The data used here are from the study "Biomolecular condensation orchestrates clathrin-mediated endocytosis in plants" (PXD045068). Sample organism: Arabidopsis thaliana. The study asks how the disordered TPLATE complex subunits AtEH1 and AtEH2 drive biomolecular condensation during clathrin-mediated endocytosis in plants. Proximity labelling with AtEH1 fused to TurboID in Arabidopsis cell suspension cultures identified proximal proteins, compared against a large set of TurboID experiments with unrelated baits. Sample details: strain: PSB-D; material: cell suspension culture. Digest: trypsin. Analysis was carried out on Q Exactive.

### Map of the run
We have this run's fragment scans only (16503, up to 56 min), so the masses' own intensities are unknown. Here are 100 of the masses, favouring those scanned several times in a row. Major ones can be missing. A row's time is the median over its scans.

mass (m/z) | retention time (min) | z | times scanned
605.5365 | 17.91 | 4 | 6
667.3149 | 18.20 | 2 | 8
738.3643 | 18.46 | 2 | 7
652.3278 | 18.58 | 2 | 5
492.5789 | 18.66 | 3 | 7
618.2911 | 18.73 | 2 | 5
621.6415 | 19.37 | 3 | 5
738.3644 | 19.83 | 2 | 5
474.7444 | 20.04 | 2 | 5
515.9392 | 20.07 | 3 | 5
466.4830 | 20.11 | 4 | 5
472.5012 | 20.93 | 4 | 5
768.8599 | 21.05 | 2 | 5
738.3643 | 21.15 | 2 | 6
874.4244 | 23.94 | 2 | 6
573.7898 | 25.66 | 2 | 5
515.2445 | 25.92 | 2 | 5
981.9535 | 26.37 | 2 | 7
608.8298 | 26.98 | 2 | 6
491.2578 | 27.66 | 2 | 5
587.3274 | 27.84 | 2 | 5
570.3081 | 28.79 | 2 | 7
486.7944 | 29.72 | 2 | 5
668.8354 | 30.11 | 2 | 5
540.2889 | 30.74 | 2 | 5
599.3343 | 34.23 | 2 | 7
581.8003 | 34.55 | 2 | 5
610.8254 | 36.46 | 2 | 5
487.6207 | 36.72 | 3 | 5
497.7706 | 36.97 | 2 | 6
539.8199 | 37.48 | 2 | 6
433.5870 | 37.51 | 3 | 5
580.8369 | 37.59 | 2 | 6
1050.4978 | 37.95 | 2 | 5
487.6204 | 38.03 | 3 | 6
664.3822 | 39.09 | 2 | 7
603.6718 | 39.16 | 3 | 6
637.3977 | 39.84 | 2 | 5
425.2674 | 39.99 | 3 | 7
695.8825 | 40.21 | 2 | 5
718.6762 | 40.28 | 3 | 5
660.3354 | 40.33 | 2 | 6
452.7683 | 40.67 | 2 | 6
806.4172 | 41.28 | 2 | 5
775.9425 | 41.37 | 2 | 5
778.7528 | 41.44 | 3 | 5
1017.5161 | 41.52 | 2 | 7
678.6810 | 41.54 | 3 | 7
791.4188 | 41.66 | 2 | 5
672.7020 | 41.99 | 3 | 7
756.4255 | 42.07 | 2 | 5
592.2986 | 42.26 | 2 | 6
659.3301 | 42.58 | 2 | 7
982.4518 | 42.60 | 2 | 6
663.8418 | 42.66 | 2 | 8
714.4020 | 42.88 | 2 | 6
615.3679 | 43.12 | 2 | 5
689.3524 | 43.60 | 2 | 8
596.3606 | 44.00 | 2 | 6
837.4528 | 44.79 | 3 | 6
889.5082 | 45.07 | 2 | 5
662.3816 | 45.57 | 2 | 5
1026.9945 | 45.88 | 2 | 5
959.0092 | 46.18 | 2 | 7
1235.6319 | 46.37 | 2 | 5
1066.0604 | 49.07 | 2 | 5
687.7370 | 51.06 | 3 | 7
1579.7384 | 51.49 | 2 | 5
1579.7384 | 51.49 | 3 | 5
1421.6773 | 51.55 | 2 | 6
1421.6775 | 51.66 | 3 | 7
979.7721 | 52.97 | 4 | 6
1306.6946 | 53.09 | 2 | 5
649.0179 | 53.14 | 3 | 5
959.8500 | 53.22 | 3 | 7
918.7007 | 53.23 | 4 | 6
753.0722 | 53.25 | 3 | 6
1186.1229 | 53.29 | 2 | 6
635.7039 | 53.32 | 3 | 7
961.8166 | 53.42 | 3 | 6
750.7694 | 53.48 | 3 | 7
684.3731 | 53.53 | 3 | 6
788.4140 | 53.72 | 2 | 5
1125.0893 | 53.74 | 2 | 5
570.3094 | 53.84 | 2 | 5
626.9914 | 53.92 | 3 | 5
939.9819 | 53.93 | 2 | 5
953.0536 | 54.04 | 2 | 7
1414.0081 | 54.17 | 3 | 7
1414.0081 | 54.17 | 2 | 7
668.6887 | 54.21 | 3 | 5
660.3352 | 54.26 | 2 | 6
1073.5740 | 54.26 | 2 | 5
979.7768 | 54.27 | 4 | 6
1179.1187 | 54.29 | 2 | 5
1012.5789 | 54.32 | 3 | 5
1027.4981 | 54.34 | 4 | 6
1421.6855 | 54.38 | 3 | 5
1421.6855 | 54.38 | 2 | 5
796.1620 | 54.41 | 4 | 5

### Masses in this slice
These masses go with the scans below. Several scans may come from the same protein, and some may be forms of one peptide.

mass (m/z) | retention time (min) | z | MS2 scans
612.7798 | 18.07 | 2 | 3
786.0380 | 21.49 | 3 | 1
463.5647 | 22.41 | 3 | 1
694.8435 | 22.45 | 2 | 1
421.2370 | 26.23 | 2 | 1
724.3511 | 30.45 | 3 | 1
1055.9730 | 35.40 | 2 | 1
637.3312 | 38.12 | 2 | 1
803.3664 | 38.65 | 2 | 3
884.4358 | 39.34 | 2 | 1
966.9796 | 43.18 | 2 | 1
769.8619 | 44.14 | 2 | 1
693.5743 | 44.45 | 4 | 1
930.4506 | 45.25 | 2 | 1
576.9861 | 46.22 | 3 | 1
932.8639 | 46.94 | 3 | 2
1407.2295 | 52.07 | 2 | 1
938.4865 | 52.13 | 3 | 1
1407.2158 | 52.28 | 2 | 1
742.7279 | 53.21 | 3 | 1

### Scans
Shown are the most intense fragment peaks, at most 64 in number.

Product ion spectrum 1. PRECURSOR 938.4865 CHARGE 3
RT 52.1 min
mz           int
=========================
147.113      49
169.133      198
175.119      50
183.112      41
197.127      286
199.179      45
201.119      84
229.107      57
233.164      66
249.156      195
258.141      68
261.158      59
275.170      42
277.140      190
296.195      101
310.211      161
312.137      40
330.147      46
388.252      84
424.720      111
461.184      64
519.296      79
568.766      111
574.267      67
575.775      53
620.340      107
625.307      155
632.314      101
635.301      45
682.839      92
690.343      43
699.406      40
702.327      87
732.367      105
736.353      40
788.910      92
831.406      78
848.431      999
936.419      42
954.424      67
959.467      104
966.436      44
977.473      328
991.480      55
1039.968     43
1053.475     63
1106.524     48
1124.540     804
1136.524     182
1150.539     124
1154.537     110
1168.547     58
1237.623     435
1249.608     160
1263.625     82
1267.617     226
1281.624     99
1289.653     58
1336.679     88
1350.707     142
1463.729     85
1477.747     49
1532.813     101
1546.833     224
Proposed peptide: YIGSDVTSMVTLPVIIFEPMTMLQK
Match confidence: 99%
From: Oxysterol-binding protein-related protein 3B (ORP3B, Q9SR33) (or a close relative)
Annotation: y1 at 147.113 | y2 at 275.170 | y3 at 388.252 | y4 at 519.296 | y5 at 620.340 | y7 at 848.431 | y7^2 at 424.720 | y8 at 977.473 | y9 at 1124.540 | y10 at 1237.623 | y11 at 1350.707 | y13 at 1546.833 | b6 at 635.301 | b7 at 736.353 | b9 at 954.424 | b10 at 1053.475 | b11 at 1154.537 | b12 at 1267.617 | b14 at 1463.729 | y2-NH3 at 258.141 | y7-NH3 at 831.406 | y8-H2O at 959.467 | y9-H2O at 1106.524 | b9-H2O at 936.419 | b11-H2O at 1136.524 | b12-H2O at 1249.608 | a2 at 249.156 | int(PV-CO) at 169.133 | int(PV) at 197.127 | int(IF-CO) at 233.164 | int(IF) at 261.158 | int(LPV) at 310.211 | int(PMT-H2O) at 312.137 | int(PMT) at 330.147 | int(PMTM) at 461.184 | int(PMTML) at 574.267 | int(PVIIFE) at 699.406 | int(PMTMLQ) at 702.327

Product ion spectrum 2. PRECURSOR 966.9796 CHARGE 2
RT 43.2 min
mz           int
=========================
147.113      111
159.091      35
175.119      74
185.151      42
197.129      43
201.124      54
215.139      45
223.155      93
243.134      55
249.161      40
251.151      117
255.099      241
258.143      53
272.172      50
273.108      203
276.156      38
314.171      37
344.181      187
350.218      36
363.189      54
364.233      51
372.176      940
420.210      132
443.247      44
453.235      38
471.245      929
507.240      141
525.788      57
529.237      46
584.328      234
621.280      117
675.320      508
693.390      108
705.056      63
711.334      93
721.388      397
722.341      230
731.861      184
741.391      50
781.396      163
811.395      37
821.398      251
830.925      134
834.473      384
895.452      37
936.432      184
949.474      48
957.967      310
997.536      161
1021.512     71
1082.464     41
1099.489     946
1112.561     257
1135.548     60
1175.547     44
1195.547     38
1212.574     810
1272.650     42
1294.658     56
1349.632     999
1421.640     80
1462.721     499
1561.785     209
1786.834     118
Proposed peptide: [Acetyl]-TEVVLHIYDVTNSGSEK
Match confidence: 99%
From: At4g25680 (At4g25680, Q9SZZ6)
Annotation: y1 at 147.113 | y2 at 276.156 | y3 at 363.189 | y4 at 420.210 | y5 at 507.240 | y6 at 621.280 | y8 at 821.398 | y9 at 936.432 | y10 at 1099.489 | y11 at 1212.574 | y12 at 1349.632 | y12^2 at 675.320 | y13 at 1462.721 | y13^2 at 731.861 | y14 at 1561.785 | y14^2 at 781.396 | y15^2 at 830.925 | y16^2 at 895.452 | b2 at 273.108 | b3 at 372.176 | b4 at 471.245 | b5 at 584.328 | b6 at 721.388 | b7 at 834.473 | b8 at 997.536 | b9 at 1112.561 | b16 at 1786.834 | y2-H2O at 258.143 | y10-NH3 at 1082.464 | y11-NH3 at 1195.547 | b2-H2O at 255.099 | b4-H2O at 453.235 | b11-H2O at 1294.658 | a3 at 344.181 | a4 at 443.247 | a6 at 693.390 | parent-H2O^2 at 957.967 | int(VT) at 201.124 | int(LH-CO) at 223.155 | int(LH) at 251.151 | int(VLH) at 350.218 | int(LHI) at 364.233 | int(HIYD) at 529.237

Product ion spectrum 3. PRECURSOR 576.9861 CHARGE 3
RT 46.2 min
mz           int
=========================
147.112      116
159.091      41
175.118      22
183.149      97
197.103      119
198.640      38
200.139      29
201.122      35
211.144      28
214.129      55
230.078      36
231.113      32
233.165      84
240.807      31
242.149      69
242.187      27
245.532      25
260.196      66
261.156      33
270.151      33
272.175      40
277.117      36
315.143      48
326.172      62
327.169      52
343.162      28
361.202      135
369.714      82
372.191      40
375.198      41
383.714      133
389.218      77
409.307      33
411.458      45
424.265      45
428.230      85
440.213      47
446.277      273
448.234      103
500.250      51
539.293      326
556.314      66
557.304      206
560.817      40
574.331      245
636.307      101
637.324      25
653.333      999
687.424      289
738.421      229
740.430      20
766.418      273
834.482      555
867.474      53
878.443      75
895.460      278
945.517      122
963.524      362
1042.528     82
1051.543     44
Proposed peptide: GRPLDNLEFLQWLK
Match confidence: 99%
From: Microtubule-associated protein RP/EB family member 1A (EB1A, Q7XJ60) (or a close relative)
Annotation: y1 at 147.112 | y2 at 260.196 | y3 at 446.277 | y4 at 574.331 | y5 at 687.424 | y6 at 834.482 | y7 at 963.524 | b2 at 214.129 | b4 at 424.265 | b5 at 539.293 | b5^2 at 270.151 | b6 at 653.333 | b6^2 at 327.169 | b7 at 766.418 | b7^2 at 383.714 | b8 at 895.460 | b8^2 at 448.234 | b9 at 1042.528 | y2-H2O at 242.187 | y4-NH3 at 557.304 | y7-H2O at 945.517 | b2-NH3 at 197.103 | b6-NH3 at 636.307 | b7-NH3^2 at 375.198 | b8-NH3 at 878.443 | a7 at 738.421 | int(PL-CO) at 183.149 | int(PL) at 211.144 | int(DN) at 230.078 | int(LQ) at 242.149 | int(EF) at 277.117 | int(QW) at 315.143 | int(PLD) at 326.172 | int(LDN) at 343.162 | int(FLQ) at 389.218 | int(LQW) at 428.230 | int(PLDN) at 440.213 | imm. W at 159.091

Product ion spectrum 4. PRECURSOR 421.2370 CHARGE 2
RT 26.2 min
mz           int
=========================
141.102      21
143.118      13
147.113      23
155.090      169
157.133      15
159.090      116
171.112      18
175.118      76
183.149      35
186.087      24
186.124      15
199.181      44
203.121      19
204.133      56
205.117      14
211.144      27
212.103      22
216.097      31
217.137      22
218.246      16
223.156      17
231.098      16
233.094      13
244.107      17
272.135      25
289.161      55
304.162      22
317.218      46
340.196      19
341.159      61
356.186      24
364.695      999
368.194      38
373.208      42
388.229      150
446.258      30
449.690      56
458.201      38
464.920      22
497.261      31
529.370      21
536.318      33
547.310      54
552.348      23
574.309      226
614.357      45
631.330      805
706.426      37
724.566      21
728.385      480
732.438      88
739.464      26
Proposed peptide: IPGWVNR
Match confidence: 99%
From: At4g25680 (At4g25680, Q9SZZ6)
Annotation: y1 at 175.118 | y2 at 289.161 | y3 at 388.229 | y4 at 574.309 | y5 at 631.330 | y6 at 728.385 | y6^2 at 364.695 | b2 at 211.144 | y2-NH3 at 272.135 | y6-NH3^2 at 356.186 | a2 at 183.149 | int(GW) at 244.107 | int(PGW) at 341.159 | imm. W at 159.090

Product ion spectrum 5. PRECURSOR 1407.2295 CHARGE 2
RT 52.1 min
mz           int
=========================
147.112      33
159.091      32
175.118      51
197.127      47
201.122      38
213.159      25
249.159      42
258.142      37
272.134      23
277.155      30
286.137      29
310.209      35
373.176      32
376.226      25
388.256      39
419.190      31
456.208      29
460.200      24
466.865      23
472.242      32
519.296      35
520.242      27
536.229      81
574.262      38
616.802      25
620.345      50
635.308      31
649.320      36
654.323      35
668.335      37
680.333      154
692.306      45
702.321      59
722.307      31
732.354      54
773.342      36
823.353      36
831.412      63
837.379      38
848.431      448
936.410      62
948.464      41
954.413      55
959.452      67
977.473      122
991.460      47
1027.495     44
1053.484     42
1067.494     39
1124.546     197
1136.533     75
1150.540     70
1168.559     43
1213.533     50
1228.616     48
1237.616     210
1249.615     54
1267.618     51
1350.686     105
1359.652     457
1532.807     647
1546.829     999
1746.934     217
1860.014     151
Same neutral mass as scan 1, at another charge and at about the same time. The peaks in common include that scan's y4, y5, y7, y8, y9, y10, y11 and y13.
Proposed peptide: YIGSDVTSMVTLPVIIFEPMTMLQK
Match confidence: 95%
From: Oxysterol-binding protein-related protein 3B (ORP3B, Q9SR33) (or a close relative)
Annotation: y1 at 147.112 | y3 at 388.256 | y4 at 519.296 | y5 at 620.345 | y7 at 848.431 | y8 at 977.473 | y9 at 1124.546 | y10 at 1237.616 | y11 at 1350.686 | y13 at 1546.829 | y16 at 1860.014 | b2 at 277.155 | b5 at 536.229 | b6 at 635.308 | b9 at 954.413 | b10 at 1053.484 | b12 at 1267.618 | y2-NH3 at 258.142 | y7-NH3 at 831.412 | y8-H2O at 959.452 | b9-H2O at 936.410 | b11-H2O at 1136.533 | b12-H2O at 1249.615 | a2 at 249.159 | int(PV) at 197.127 | int(VT) at 201.122 | int(VI) at 213.159 | int(LPV) at 310.209

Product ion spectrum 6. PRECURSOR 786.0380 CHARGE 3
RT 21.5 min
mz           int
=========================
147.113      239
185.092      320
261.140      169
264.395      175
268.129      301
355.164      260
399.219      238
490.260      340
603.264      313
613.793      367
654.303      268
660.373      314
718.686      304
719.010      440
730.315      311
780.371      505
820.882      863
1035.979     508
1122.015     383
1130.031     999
Proposed peptide: PSTSTEIGNKDEDANHAVTNQK
Match confidence: 90%
From: At4g25680 (At4g25680, Q9SZZ6)
Annotation: y1 at 147.113 | y4 at 490.260 | y6 at 660.373 | y7^2 at 399.219 | y11^2 at 613.793 | y15^2 at 820.882 | y19^2 at 1035.979 | y21^2 at 1130.031 | b2 at 185.092 | b6 at 603.264 | b3-H2O at 268.129 | b4-H2O at 355.164 | parent-NH3^3 at 780.371

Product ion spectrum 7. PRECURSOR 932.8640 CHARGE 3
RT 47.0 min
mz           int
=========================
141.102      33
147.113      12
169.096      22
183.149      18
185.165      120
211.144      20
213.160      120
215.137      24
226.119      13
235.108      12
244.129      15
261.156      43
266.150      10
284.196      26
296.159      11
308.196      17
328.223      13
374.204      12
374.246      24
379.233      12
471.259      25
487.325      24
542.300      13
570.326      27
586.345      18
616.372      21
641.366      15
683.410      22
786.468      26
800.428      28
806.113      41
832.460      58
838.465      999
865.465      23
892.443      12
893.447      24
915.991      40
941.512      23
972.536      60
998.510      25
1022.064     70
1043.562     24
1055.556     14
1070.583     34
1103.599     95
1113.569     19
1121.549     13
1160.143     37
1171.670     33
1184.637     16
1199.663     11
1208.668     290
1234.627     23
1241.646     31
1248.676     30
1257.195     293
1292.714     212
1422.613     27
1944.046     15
Proposed peptide: LVAPPLYVLTTQTLDKEQGIEILNK
Match confidence: 99%
From: Eukaryotic translation initiation factor 2 subunit alpha homolog (At2g40290, Q9SIZ2)
Annotation: y1 at 147.113 | y2 at 261.156 | y3 at 374.246 | y4 at 487.325 | y5 at 616.372 | y7 at 786.468 | y9 at 1043.562 | y10 at 1171.670 | y10^2 at 586.345 | y15^2 at 865.465 | y16^2 at 915.991 | y17 at 1944.046 | y17^2 at 972.536 | y18^2 at 1022.064 | y19^2 at 1103.599 | y20^2 at 1160.143 | y21^2 at 1208.668 | y22^2 at 1257.195 | y22^3 at 838.465 | y23^2 at 1292.714 | b2 at 213.160 | b3 at 284.196 | y2-NH3 at 244.129 | y21-H2O^2 at 1199.663 | y22-NH3^2 at 1248.676 | a2 at 185.165 | int(AP-CO) at 141.102 | int(AP) at 169.096 | int(PL-CO) at 183.149 | int(PL) at 211.144 | int(LT) at 215.137 | int(APP) at 266.150 | int(PPL) at 308.196 | int(PLY) at 374.204 | int(APPL) at 379.233 | int(PPLY) at 471.259 | int(PPLYV) at 570.326 | int(PPLYVL) at 683.410

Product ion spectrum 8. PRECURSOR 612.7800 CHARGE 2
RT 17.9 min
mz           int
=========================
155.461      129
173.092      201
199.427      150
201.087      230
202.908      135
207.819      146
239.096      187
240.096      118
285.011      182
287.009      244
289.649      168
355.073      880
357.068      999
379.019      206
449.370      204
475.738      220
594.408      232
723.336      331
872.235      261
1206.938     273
Proposed peptide: AEETATMNTTR
Match confidence: 60%
From: Protein MODIFIER OF SNC1 1 (MOS1, Q9SB63), if the peptide is right
Annotation: y6 at 723.336 | b2 at 201.087 | a2 at 173.092

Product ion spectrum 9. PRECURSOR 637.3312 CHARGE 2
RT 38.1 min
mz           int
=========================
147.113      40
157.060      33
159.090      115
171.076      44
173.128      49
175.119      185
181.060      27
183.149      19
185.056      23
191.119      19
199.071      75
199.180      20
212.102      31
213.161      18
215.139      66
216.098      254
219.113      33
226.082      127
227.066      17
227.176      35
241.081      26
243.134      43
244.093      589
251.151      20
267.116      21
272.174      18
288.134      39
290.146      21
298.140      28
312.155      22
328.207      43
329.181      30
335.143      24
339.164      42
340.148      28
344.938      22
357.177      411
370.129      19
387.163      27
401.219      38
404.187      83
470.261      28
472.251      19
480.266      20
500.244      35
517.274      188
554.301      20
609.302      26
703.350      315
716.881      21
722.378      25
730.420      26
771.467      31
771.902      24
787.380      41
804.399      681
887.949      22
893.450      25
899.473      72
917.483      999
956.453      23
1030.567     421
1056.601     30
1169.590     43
Proposed peptide: NEILTWINDR
Match confidence: 99%
From: Microtubule-associated protein RP/EB family member 1A (EB1A, Q7XJ60)
Annotation: y1 at 175.119 | y2 at 290.146 | y3 at 404.187 | y4 at 517.274 | y5 at 703.350 | y6 at 804.399 | y7 at 917.483 | y8 at 1030.567 | b2 at 244.093 | b3 at 357.177 | b4 at 470.261 | y3-NH3 at 387.163 | y4-NH3 at 500.244 | y6-NH3 at 787.380 | y7-H2O at 899.473 | b2-H2O at 226.082 | b2-NH3 at 227.066 | b3-H2O at 339.164 | b3-NH3 at 340.148 | a2 at 216.098 | a3 at 329.181 | int(IL-CO) at 199.180 | int(LT) at 215.139 | int(IL) at 227.176 | int(EI) at 243.134 | int(TW) at 288.134 | int(LTW) at 401.219 | imm. W at 159.090

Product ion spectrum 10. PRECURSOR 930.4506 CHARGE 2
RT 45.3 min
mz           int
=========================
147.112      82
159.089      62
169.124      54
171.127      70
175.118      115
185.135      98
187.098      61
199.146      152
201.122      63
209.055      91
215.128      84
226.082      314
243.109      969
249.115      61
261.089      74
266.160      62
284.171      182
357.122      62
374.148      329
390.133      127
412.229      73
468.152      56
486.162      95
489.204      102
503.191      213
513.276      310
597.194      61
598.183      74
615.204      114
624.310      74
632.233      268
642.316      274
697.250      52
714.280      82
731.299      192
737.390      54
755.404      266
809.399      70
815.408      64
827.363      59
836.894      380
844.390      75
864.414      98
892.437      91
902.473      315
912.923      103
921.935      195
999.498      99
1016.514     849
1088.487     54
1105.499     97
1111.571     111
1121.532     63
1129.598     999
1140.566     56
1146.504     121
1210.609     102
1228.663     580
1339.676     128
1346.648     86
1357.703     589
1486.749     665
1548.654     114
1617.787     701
Proposed peptide: NQMEEVINFLETQHK
Match confidence: 99%
From: Phosphatidylinositol 3,4,5-trisphosphate 3-phosphatase and protein-tyrosine-phosphatase PTEN2A (PTEN2A, Q9LT75)
Annotation: y1 at 147.112 | y2 at 284.171 | y3 at 412.229 | y4 at 513.276 | y5 at 642.316 | y6 at 755.404 | y7 at 902.473 | y8 at 1016.514 | y9 at 1129.598 | y10 at 1228.663 | y11 at 1357.703 | y12 at 1486.749 | y13 at 1617.787 | y13^2 at 809.399 | b2 at 243.109 | b3 at 374.148 | b4 at 503.191 | b5 at 632.233 | b6 at 731.299 | b7 at 844.390 | b9 at 1105.499 | y2-H2O at 266.160 | y5-H2O at 624.310 | y6-H2O at 737.390 | y14-H2O^2 at 864.414 | b2-NH3 at 226.082 | b3-NH3 at 357.122 | b4-NH3 at 486.162 | b5-NH3 at 615.204 | b6-NH3 at 714.280 | b7-NH3 at 827.363 | parent-NH3^2 at 921.935 | int(ME) at 261.089 | int(MEE) at 390.133 | int(MEEV) at 489.204

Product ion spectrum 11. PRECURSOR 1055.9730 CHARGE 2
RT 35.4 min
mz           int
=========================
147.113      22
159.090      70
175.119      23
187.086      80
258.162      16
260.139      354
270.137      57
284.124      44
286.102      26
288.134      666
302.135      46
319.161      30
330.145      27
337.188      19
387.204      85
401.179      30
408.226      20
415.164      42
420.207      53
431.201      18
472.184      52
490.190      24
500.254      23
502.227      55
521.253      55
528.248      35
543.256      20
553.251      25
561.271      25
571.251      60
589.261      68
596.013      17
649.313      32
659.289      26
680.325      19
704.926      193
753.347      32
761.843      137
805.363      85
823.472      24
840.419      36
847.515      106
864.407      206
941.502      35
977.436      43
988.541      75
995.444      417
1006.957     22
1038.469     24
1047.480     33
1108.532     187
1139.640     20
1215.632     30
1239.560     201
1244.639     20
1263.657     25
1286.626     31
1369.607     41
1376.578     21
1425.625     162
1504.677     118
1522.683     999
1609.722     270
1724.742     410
Proposed peptide: TWVDSPGEMIMTNQTTGDK
Match confidence: 99%
From: Oxysterol-binding protein-related protein 3B (ORP3B, Q9SR33)
Annotation: y1 at 147.113 | y3 at 319.161 | y4 at 420.207 | y5 at 521.253 | y6 at 649.313 | y8 at 864.407 | y9 at 995.444 | y10 at 1108.532 | y11 at 1239.560 | y13 at 1425.625 | y14 at 1522.683 | y14^2 at 761.843 | y15 at 1609.722 | y15^2 at 805.363 | y16 at 1724.742 | b2 at 288.134 | b3 at 387.204 | b4 at 502.227 | b5 at 589.261 | y3-NH3 at 302.135 | y9-H2O at 977.436 | y14-H2O at 1504.677 | b5-H2O at 571.251 | a2 at 260.139 | int(PGE) at 284.124 | int(WVD) at 401.179 | int(PGEM) at 415.164 | int(PGEMI) at 528.248 | int(PGEMIM) at 659.289 | imm. W at 159.090

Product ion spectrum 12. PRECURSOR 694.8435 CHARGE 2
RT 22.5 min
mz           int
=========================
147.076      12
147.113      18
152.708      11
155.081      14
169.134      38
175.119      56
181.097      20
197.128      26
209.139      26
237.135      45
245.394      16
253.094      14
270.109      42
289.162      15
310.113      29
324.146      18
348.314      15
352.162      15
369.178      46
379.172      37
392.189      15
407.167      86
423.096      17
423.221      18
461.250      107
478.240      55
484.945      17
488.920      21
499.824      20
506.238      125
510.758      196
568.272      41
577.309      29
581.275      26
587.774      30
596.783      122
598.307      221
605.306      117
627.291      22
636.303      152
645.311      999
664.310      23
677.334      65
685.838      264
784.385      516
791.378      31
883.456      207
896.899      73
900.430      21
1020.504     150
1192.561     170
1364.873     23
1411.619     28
Proposed peptide: VPGDHVWHTANR
Match confidence: 99%
From: Protein MODIFIER OF SNC1 1 (MOS1, Q9SB63)
Annotation: y1 at 175.119 | y2 at 289.162 | y4 at 461.250 | y5 at 598.307 | y6 at 784.385 | y7 at 883.456 | y8 at 1020.504 | y8^2 at 510.758 | y9^2 at 568.272 | y10 at 1192.561 | y10^2 at 596.783 | y11^2 at 645.311 | b2 at 197.128 | b4 at 369.178 | b5 at 506.238 | b6 at 605.306 | b7 at 791.378 | y5-NH3 at 581.275 | y10-H2O^2 at 587.774 | y11-H2O^2 at 636.303 | a2 at 169.134 | a5 at 478.240 | a6 at 577.309 | parent-H2O^2 at 685.838 | int(PG) at 155.081 | int(HV-CO) at 209.139 | int(HV) at 237.135 | int(DH) at 253.094 | int(PGD) at 270.109 | int(GDH) at 310.113 | int(WH) at 324.146 | int(DHV) at 352.162 | int(PGDH) at 407.167

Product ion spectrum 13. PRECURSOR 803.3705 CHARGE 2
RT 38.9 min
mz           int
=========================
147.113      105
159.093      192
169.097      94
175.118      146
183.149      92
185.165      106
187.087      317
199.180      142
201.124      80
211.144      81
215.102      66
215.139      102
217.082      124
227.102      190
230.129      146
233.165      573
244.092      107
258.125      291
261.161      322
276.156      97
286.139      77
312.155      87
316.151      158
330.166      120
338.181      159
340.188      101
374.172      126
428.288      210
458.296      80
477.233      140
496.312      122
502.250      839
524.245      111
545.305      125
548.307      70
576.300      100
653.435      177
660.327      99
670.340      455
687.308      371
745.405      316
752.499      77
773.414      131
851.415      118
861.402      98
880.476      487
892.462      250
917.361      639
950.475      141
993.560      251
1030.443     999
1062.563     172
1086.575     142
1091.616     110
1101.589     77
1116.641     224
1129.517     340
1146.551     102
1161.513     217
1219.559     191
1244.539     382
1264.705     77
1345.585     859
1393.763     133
Proposed peptide: FLTDVIDDYGEYR
Match confidence: 90%
From: Peroxisomal ATPase PEX1 (PEX1, Q9FNP1)
Annotation: y1 at 175.118 | y2 at 338.181 | y4 at 524.245 | y5 at 687.308 | y7 at 917.361 | y8 at 1030.443 | y9 at 1129.517 | y10 at 1244.539 | y11 at 1345.585 | b2 at 261.161 | b4 at 477.233 | b5 at 576.300 | a2 at 233.165 | a5 at 548.307 | int(LTD-H2O) at 312.155 | int(TDV) at 316.151 | int(LTD) at 330.166

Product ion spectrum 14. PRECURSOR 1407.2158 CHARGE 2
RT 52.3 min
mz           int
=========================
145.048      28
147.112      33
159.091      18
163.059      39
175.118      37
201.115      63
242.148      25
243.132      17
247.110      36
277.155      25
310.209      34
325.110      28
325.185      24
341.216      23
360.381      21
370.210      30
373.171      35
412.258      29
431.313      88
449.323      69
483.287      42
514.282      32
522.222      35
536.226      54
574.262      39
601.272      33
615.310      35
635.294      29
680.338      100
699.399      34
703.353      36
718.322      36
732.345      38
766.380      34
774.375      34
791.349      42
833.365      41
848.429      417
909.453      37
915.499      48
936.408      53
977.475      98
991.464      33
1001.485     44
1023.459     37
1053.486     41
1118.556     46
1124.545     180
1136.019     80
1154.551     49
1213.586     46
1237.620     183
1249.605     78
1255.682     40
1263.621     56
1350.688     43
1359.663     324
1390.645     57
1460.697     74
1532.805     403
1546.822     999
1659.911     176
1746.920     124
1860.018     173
Same neutral mass as scan 1, in a different charge state and at about the same time. The peaks in common include that scan's b11, y1, y7, y8, y9, y10, y11 and y13.
Proposed peptide: YIGSDVTSMVTLPVIIFEPMTMLQK
Match confidence: 90%
From: Oxysterol-binding protein-related protein 3B (ORP3B, Q9SR33) (or a close relative)
Annotation: y1 at 147.112 | y7 at 848.429 | y8 at 977.475 | y9 at 1124.545 | y10 at 1237.620 | y11 at 1350.688 | y13 at 1546.822 | y14 at 1659.911 | y16 at 1860.018 | b2 at 277.155 | b5 at 536.226 | b6 at 635.294 | b10 at 1053.486 | b11 at 1154.551 | b7-H2O at 718.322 | b9-H2O at 936.408 | b12-H2O at 1249.605 | int(LQ) at 242.148 | int(LPV) at 310.209 | int(IGSD) at 373.171 | int(PVIIFE) at 699.399

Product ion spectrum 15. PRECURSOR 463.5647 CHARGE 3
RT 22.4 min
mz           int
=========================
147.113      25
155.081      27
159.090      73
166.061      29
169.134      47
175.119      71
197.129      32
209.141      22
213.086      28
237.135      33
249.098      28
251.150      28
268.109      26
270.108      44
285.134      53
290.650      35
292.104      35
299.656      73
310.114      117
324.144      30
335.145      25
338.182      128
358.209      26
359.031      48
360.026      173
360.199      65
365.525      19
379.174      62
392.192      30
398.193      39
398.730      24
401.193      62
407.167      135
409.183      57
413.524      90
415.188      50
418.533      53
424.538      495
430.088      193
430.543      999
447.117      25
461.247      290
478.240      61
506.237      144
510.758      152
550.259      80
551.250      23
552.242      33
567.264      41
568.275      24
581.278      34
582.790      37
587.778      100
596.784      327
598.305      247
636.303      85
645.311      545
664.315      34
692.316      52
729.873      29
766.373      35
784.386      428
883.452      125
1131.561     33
The same neutral mass as scan 12, at another charge and at about the same time. Shared peaks include that scan's y4, y5, y6, y7, y8^2, y9^2, y10^2 and y11^2.
Proposed peptide: VPGDHVWHTANR
Match confidence: 99%
From: Protein MODIFIER OF SNC1 1 (MOS1, Q9SB63)
Annotation: y1 at 175.119 | y3 at 360.199 | y4 at 461.247 | y5 at 598.305 | y5^2 at 299.656 | y6 at 784.386 | y7 at 883.452 | y8^2 at 510.758 | y9^2 at 568.275 | y10^2 at 596.784 | y10^3 at 398.193 | y11^2 at 645.311 | y11^3 at 430.543 | b2 at 197.129 | b5 at 506.237 | y5-NH3 at 581.278 | y5-H2O^2 at 290.650 | y6-H2O at 766.373 | y10-H2O^2 at 587.778 | y11-H2O^2 at 636.303 | a2 at 169.134 | a5 at 478.240 | int(PG) at 155.081 | int(HV-CO) at 209.141 | int(HV) at 237.135 | int(PGD) at 270.108 | int(GDH) at 310.114 | int(WH) at 324.144 | int(PGDH) at 407.167 | int(GDHV) at 409.183 | int(PGDHVW) at 692.316 | imm. W at 159.090

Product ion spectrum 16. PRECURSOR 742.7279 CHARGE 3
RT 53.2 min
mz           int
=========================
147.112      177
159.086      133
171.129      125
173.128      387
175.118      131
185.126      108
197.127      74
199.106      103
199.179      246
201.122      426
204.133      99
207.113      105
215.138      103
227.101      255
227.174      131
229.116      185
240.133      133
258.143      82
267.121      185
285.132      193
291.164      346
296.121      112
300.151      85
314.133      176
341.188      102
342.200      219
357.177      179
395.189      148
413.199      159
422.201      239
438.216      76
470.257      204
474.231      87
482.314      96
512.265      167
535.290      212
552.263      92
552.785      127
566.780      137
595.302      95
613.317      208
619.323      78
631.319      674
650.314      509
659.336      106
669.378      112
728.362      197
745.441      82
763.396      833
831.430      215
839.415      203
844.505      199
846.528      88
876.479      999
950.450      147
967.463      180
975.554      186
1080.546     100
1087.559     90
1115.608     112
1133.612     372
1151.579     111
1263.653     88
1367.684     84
Proposed peptide: VTPESVVFSFGTVLLDLMSGK
Match confidence: 99%
From: Serine/threonine-protein kinase BSK6 (BSK6, Q9M324)
Annotation: y1 at 147.112 | y2 at 204.133 | y3 at 291.164 | y4 at 422.201 | y5 at 535.290 | y6 at 650.314 | y7 at 763.396 | y8 at 876.479 | y9 at 975.554 | y11 at 1133.612 | b2 at 201.122 | b6 at 613.317 | y11-H2O at 1115.608 | y12-NH3 at 1263.653 | b6-H2O at 595.302 | a2 at 173.128 | int(TP) at 199.106 | int(LL-CO) at 199.179 | int(PE) at 227.101 | int(LL) at 227.174 | int(LD) at 229.116 | int(PES-H2O) at 296.121 | int(PES) at 314.133 | int(LLD) at 342.200 | int(PESV) at 413.199 | int(PESVV) at 512.265 | int(PESVVF) at 659.336
Likely co-fragmented peptide: EKPVVAILLLALQSTVEFEK (3+), giving b2 at 258.143 | y4 at 552.263 | y7 at 839.415 | y8 at 967.463 | y9 at 1080.546

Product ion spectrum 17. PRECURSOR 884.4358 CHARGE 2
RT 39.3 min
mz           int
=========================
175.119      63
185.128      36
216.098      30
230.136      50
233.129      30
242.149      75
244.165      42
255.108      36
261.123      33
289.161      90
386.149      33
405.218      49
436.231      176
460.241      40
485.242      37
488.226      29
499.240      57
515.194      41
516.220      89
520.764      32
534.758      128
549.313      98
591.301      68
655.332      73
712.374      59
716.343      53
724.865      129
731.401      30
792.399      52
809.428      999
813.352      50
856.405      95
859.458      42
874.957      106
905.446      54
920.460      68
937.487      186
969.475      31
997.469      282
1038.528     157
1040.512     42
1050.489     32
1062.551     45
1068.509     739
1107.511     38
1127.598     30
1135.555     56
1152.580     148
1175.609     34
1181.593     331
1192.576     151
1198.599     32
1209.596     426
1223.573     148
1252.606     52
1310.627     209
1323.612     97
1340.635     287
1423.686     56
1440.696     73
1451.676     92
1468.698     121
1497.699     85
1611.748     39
Proposed peptide: TKDLSPEDFWFSAPK
Match confidence: 90%
From: Phosphatidylinositol 3,4,5-trisphosphate 3-phosphatase and protein-tyrosine-phosphatase PTEN2A (PTEN2A, Q9LT75)
Annotation: y2 at 244.165 | y5 at 549.313 | y8 at 997.469 | y8^2 at 499.240 | y10 at 1223.573 | y11 at 1310.627 | y12 at 1423.686

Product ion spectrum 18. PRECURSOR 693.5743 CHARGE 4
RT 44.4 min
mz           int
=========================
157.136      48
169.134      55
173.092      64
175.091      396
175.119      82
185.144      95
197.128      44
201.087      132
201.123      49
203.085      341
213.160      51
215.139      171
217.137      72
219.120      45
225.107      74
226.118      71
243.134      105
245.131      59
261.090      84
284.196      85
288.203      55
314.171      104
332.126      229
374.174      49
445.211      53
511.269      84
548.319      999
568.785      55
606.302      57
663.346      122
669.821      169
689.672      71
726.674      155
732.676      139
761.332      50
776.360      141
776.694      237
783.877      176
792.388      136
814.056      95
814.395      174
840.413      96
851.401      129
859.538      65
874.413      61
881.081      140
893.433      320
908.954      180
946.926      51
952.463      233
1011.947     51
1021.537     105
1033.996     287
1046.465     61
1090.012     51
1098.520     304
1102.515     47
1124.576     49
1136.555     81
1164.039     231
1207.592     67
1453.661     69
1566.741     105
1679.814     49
Proposed peptide: MAELMEYSHLLDMADKTEDPYLR
Match confidence: 99%
From: Oxysterol-binding protein-related protein 3B (ORP3B, Q9SR33)
Annotation: y1 at 175.119 | y2 at 288.203 | y4 at 548.319 | y5 at 663.346 | y6 at 792.388 | y7 at 893.433 | y8 at 1021.537 | y8^2 at 511.269 | y9 at 1136.555 | y9^2 at 568.785 | y10 at 1207.592 | y11^2 at 669.821 | y12 at 1453.661 | y13 at 1566.741 | y13^2 at 783.877 | y14 at 1679.814 | y14^2 at 840.413 | y15^2 at 908.954 | y15^3 at 606.302 | y16^2 at 952.463 | y17^2 at 1033.996 | y17^3 at 689.672 | y18^2 at 1098.520 | y18^3 at 732.676 | y19^2 at 1164.039 | y19^3 at 776.360 | y20^3 at 814.056 | b2 at 203.085 | b3 at 332.126 | b4 at 445.211 | y18-NH3^2 at 1090.012 | b18-NH3^2 at 1046.465 | a2 at 175.091 | int(AE-CO) at 173.092 | int(AE) at 201.087 | int(EL-CO) at 215.139 | int(LM-CO) at 217.137 | int(EL) at 243.134 | int(LM) at 245.131 | int(ME) at 261.090 | int(AEL) at 314.171 | int(ELM) at 374.174 | y19^3 M+1 at 776.694 | y20^3 M+1 at 814.395

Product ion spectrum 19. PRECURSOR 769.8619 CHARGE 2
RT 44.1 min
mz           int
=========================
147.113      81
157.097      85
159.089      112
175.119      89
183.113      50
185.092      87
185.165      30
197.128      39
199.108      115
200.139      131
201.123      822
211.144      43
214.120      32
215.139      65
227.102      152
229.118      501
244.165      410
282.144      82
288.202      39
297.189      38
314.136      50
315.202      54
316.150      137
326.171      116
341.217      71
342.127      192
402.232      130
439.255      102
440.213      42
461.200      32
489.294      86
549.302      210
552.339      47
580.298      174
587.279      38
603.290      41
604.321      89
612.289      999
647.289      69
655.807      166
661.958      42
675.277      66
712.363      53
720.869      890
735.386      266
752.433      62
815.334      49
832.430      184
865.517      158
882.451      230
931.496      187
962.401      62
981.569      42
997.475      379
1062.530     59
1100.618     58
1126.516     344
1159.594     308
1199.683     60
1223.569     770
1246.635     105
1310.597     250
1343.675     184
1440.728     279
Against scan 17, this peptide measures about 229.15 Da lighter. Shared peaks include that scan's y2, y5, y8 and y10.
Proposed peptide: DLSPEDFWFSAPK
Match confidence: 99%
From: Phosphatidylinositol 3,4,5-trisphosphate 3-phosphatase and protein-tyrosine-phosphatase PTEN2A (PTEN2A, Q9LT75)
Annotation: y1 at 147.113 | y2 at 244.165 | y3 at 315.202 | y4 at 402.232 | y5 at 549.302 | y6 at 735.386 | y7 at 882.451 | y8 at 997.475 | y9 at 1126.516 | y10 at 1223.569 | y10^2 at 612.289 | y11 at 1310.597 | y11^2 at 655.807 | b2 at 229.118 | b3 at 316.150 | y3-H2O at 297.189 | y11-NH3^2 at 647.289 | a2 at 201.123 | int(SP-CO) at 157.097 | int(SP) at 185.092 | int(PE-CO) at 199.108 | int(PE) at 227.102 | int(SPE) at 314.136 | int(PED) at 342.127 | int(PEDFW) at 675.277 | imm. W at 159.089
Likely co-fragmented peptide: AKNPLDLLPPSPMVLDDWKR (3+), giving y1 at 175.119 | b2 at 200.139 | y3 at 489.294 | y4 at 604.321 | b7 at 752.433 | y6 at 832.430 | b8 at 865.517 | y7 at 931.496 | y9 at 1159.594 | y11 at 1343.675 | y12 at 1440.728

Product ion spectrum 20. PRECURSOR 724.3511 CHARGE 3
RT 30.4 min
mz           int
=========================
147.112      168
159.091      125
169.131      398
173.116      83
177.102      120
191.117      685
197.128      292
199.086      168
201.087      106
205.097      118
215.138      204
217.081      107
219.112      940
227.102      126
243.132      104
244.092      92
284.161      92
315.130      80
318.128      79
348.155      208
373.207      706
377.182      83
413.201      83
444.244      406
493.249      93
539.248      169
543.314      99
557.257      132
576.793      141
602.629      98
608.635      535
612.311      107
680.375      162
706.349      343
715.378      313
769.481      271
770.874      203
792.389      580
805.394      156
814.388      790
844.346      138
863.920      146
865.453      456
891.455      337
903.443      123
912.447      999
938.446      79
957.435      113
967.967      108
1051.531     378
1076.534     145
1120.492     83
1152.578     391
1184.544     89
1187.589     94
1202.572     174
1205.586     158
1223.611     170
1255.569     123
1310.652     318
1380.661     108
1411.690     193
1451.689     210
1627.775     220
Proposed peptide: FAEPVSETSATWGQHVAPEK
Match confidence: 99%
From: Protein MODIFIER OF SNC1 1 (MOS1, Q9SB63)
Annotation: y1 at 147.112 | y3 at 373.207 | y4 at 444.244 | y5 at 543.314 | y6 at 680.375 | y8 at 865.453 | y9 at 1051.531 | y10 at 1152.578 | y10^2 at 576.793 | y11 at 1223.611 | y11^2 at 612.311 | y12 at 1310.652 | y13 at 1411.690 | y13^2 at 706.349 | y14^2 at 770.874 | y15 at 1627.775 | y15^2 at 814.388 | y16^2 at 863.920 | y17^2 at 912.447 | y17^3 at 608.635 | b2 at 219.112 | b3 at 348.155 | y17-H2O^2 at 903.443 | y18-H2O^2 at 967.967 | a2 at 191.117 | int(PV) at 197.128 | int(AE) at 201.087 | int(SE) at 217.081 | int(EP) at 227.102 | int(PVS) at 284.161 | int(SET) at 318.128 | int(EPVS) at 413.201 | imm. W at 159.091

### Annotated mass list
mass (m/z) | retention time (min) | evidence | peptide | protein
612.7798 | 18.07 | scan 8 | AEETATMNTTR (uncertain) | MOS1, if the peptide is right
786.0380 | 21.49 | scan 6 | PSTSTEIGNKDEDANHAVTNQK | At4g25680 (Q9SZZ6)
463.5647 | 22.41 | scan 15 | VPGDHVWHTANR | MOS1
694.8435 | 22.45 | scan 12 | VPGDHVWHTANR | MOS1
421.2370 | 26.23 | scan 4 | IPGWVNR | At4g25680 (Q9SZZ6)
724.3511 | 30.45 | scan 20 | FAEPVSETSATWGQHVAPEK | MOS1
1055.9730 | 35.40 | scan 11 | TWVDSPGEMIMTNQTTGDK | ORP3B
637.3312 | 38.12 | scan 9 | NEILTWINDR | EB1A
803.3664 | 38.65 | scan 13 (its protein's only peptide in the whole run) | FLTDVIDDYGEYR | PEX1 (rests on one peptide)
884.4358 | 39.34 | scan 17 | TKDLSPEDFWFSAPK | PTEN2A
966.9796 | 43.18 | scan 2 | [Acetyl]-TEVVLHIYDVTNSGSEK | At4g25680 (Q9SZZ6)
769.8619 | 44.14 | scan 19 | DLSPEDFWFSAPK | PTEN2A
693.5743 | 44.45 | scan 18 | MAELMEYSHLLDMADKTEDPYLR | ORP3B
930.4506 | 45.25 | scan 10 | NQMEEVINFLETQHK | PTEN2A
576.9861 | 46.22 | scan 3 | GRPLDNLEFLQWLK | EB1A (or a close relative)
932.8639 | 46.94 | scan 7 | LVAPPLYVLTTQTLDKEQGIEILNK | At2g40290
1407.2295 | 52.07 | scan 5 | YIGSDVTSMVTLPVIIFEPMTMLQK | ORP3B (or a close relative)
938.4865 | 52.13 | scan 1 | YIGSDVTSMVTLPVIIFEPMTMLQK | ORP3B (or a close relative)
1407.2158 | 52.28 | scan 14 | YIGSDVTSMVTLPVIIFEPMTMLQK | ORP3B (or a close relative)
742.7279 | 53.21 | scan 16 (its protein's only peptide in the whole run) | VTPESVVFSFGTVLLDLMSGK | BSK6 (rests on one peptide)

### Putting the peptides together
- Scans 1, 5, 11, 14 and 18: 3 peptides of Oxysterol-binding protein-related protein 3B (ORP3B, Q9SR33). These scans cover residues 81-128 and 242-260 of its 458 residues. 1 of the peptides could also come from a close relative.
- Scans 2, 4 and 6: 3 peptides of At4g25680 (At4g25680, Q9SZZ6). These scans cover residues 2-18, 131-137 and 219-240 of its 252 residues.
- Scans 3 and 9: 2 peptides of Microtubule-associated protein RP/EB family member 1A (EB1A, Q7XJ60). These scans cover residues 17-26 and 98-111 of its 276 residues. 1 of the peptides could also come from a close relative.
- Scans 10, 17 and 19: 3 peptides of Phosphatidylinositol 3,4,5-trisphosphate 3-phosphatase and protein-tyrosine-phosphatase PTEN2A (PTEN2A, Q9LT75). These scans cover residues 187-201 and 370-384 of its 611 residues.
- Scans 12, 15 and 20: 2 peptides of Protein MODIFIER OF SNC1 1 (MOS1, Q9SB63). These scans cover residues 155-174 and 1226-1237 of its 1412 residues. Scan 8 may belong here too.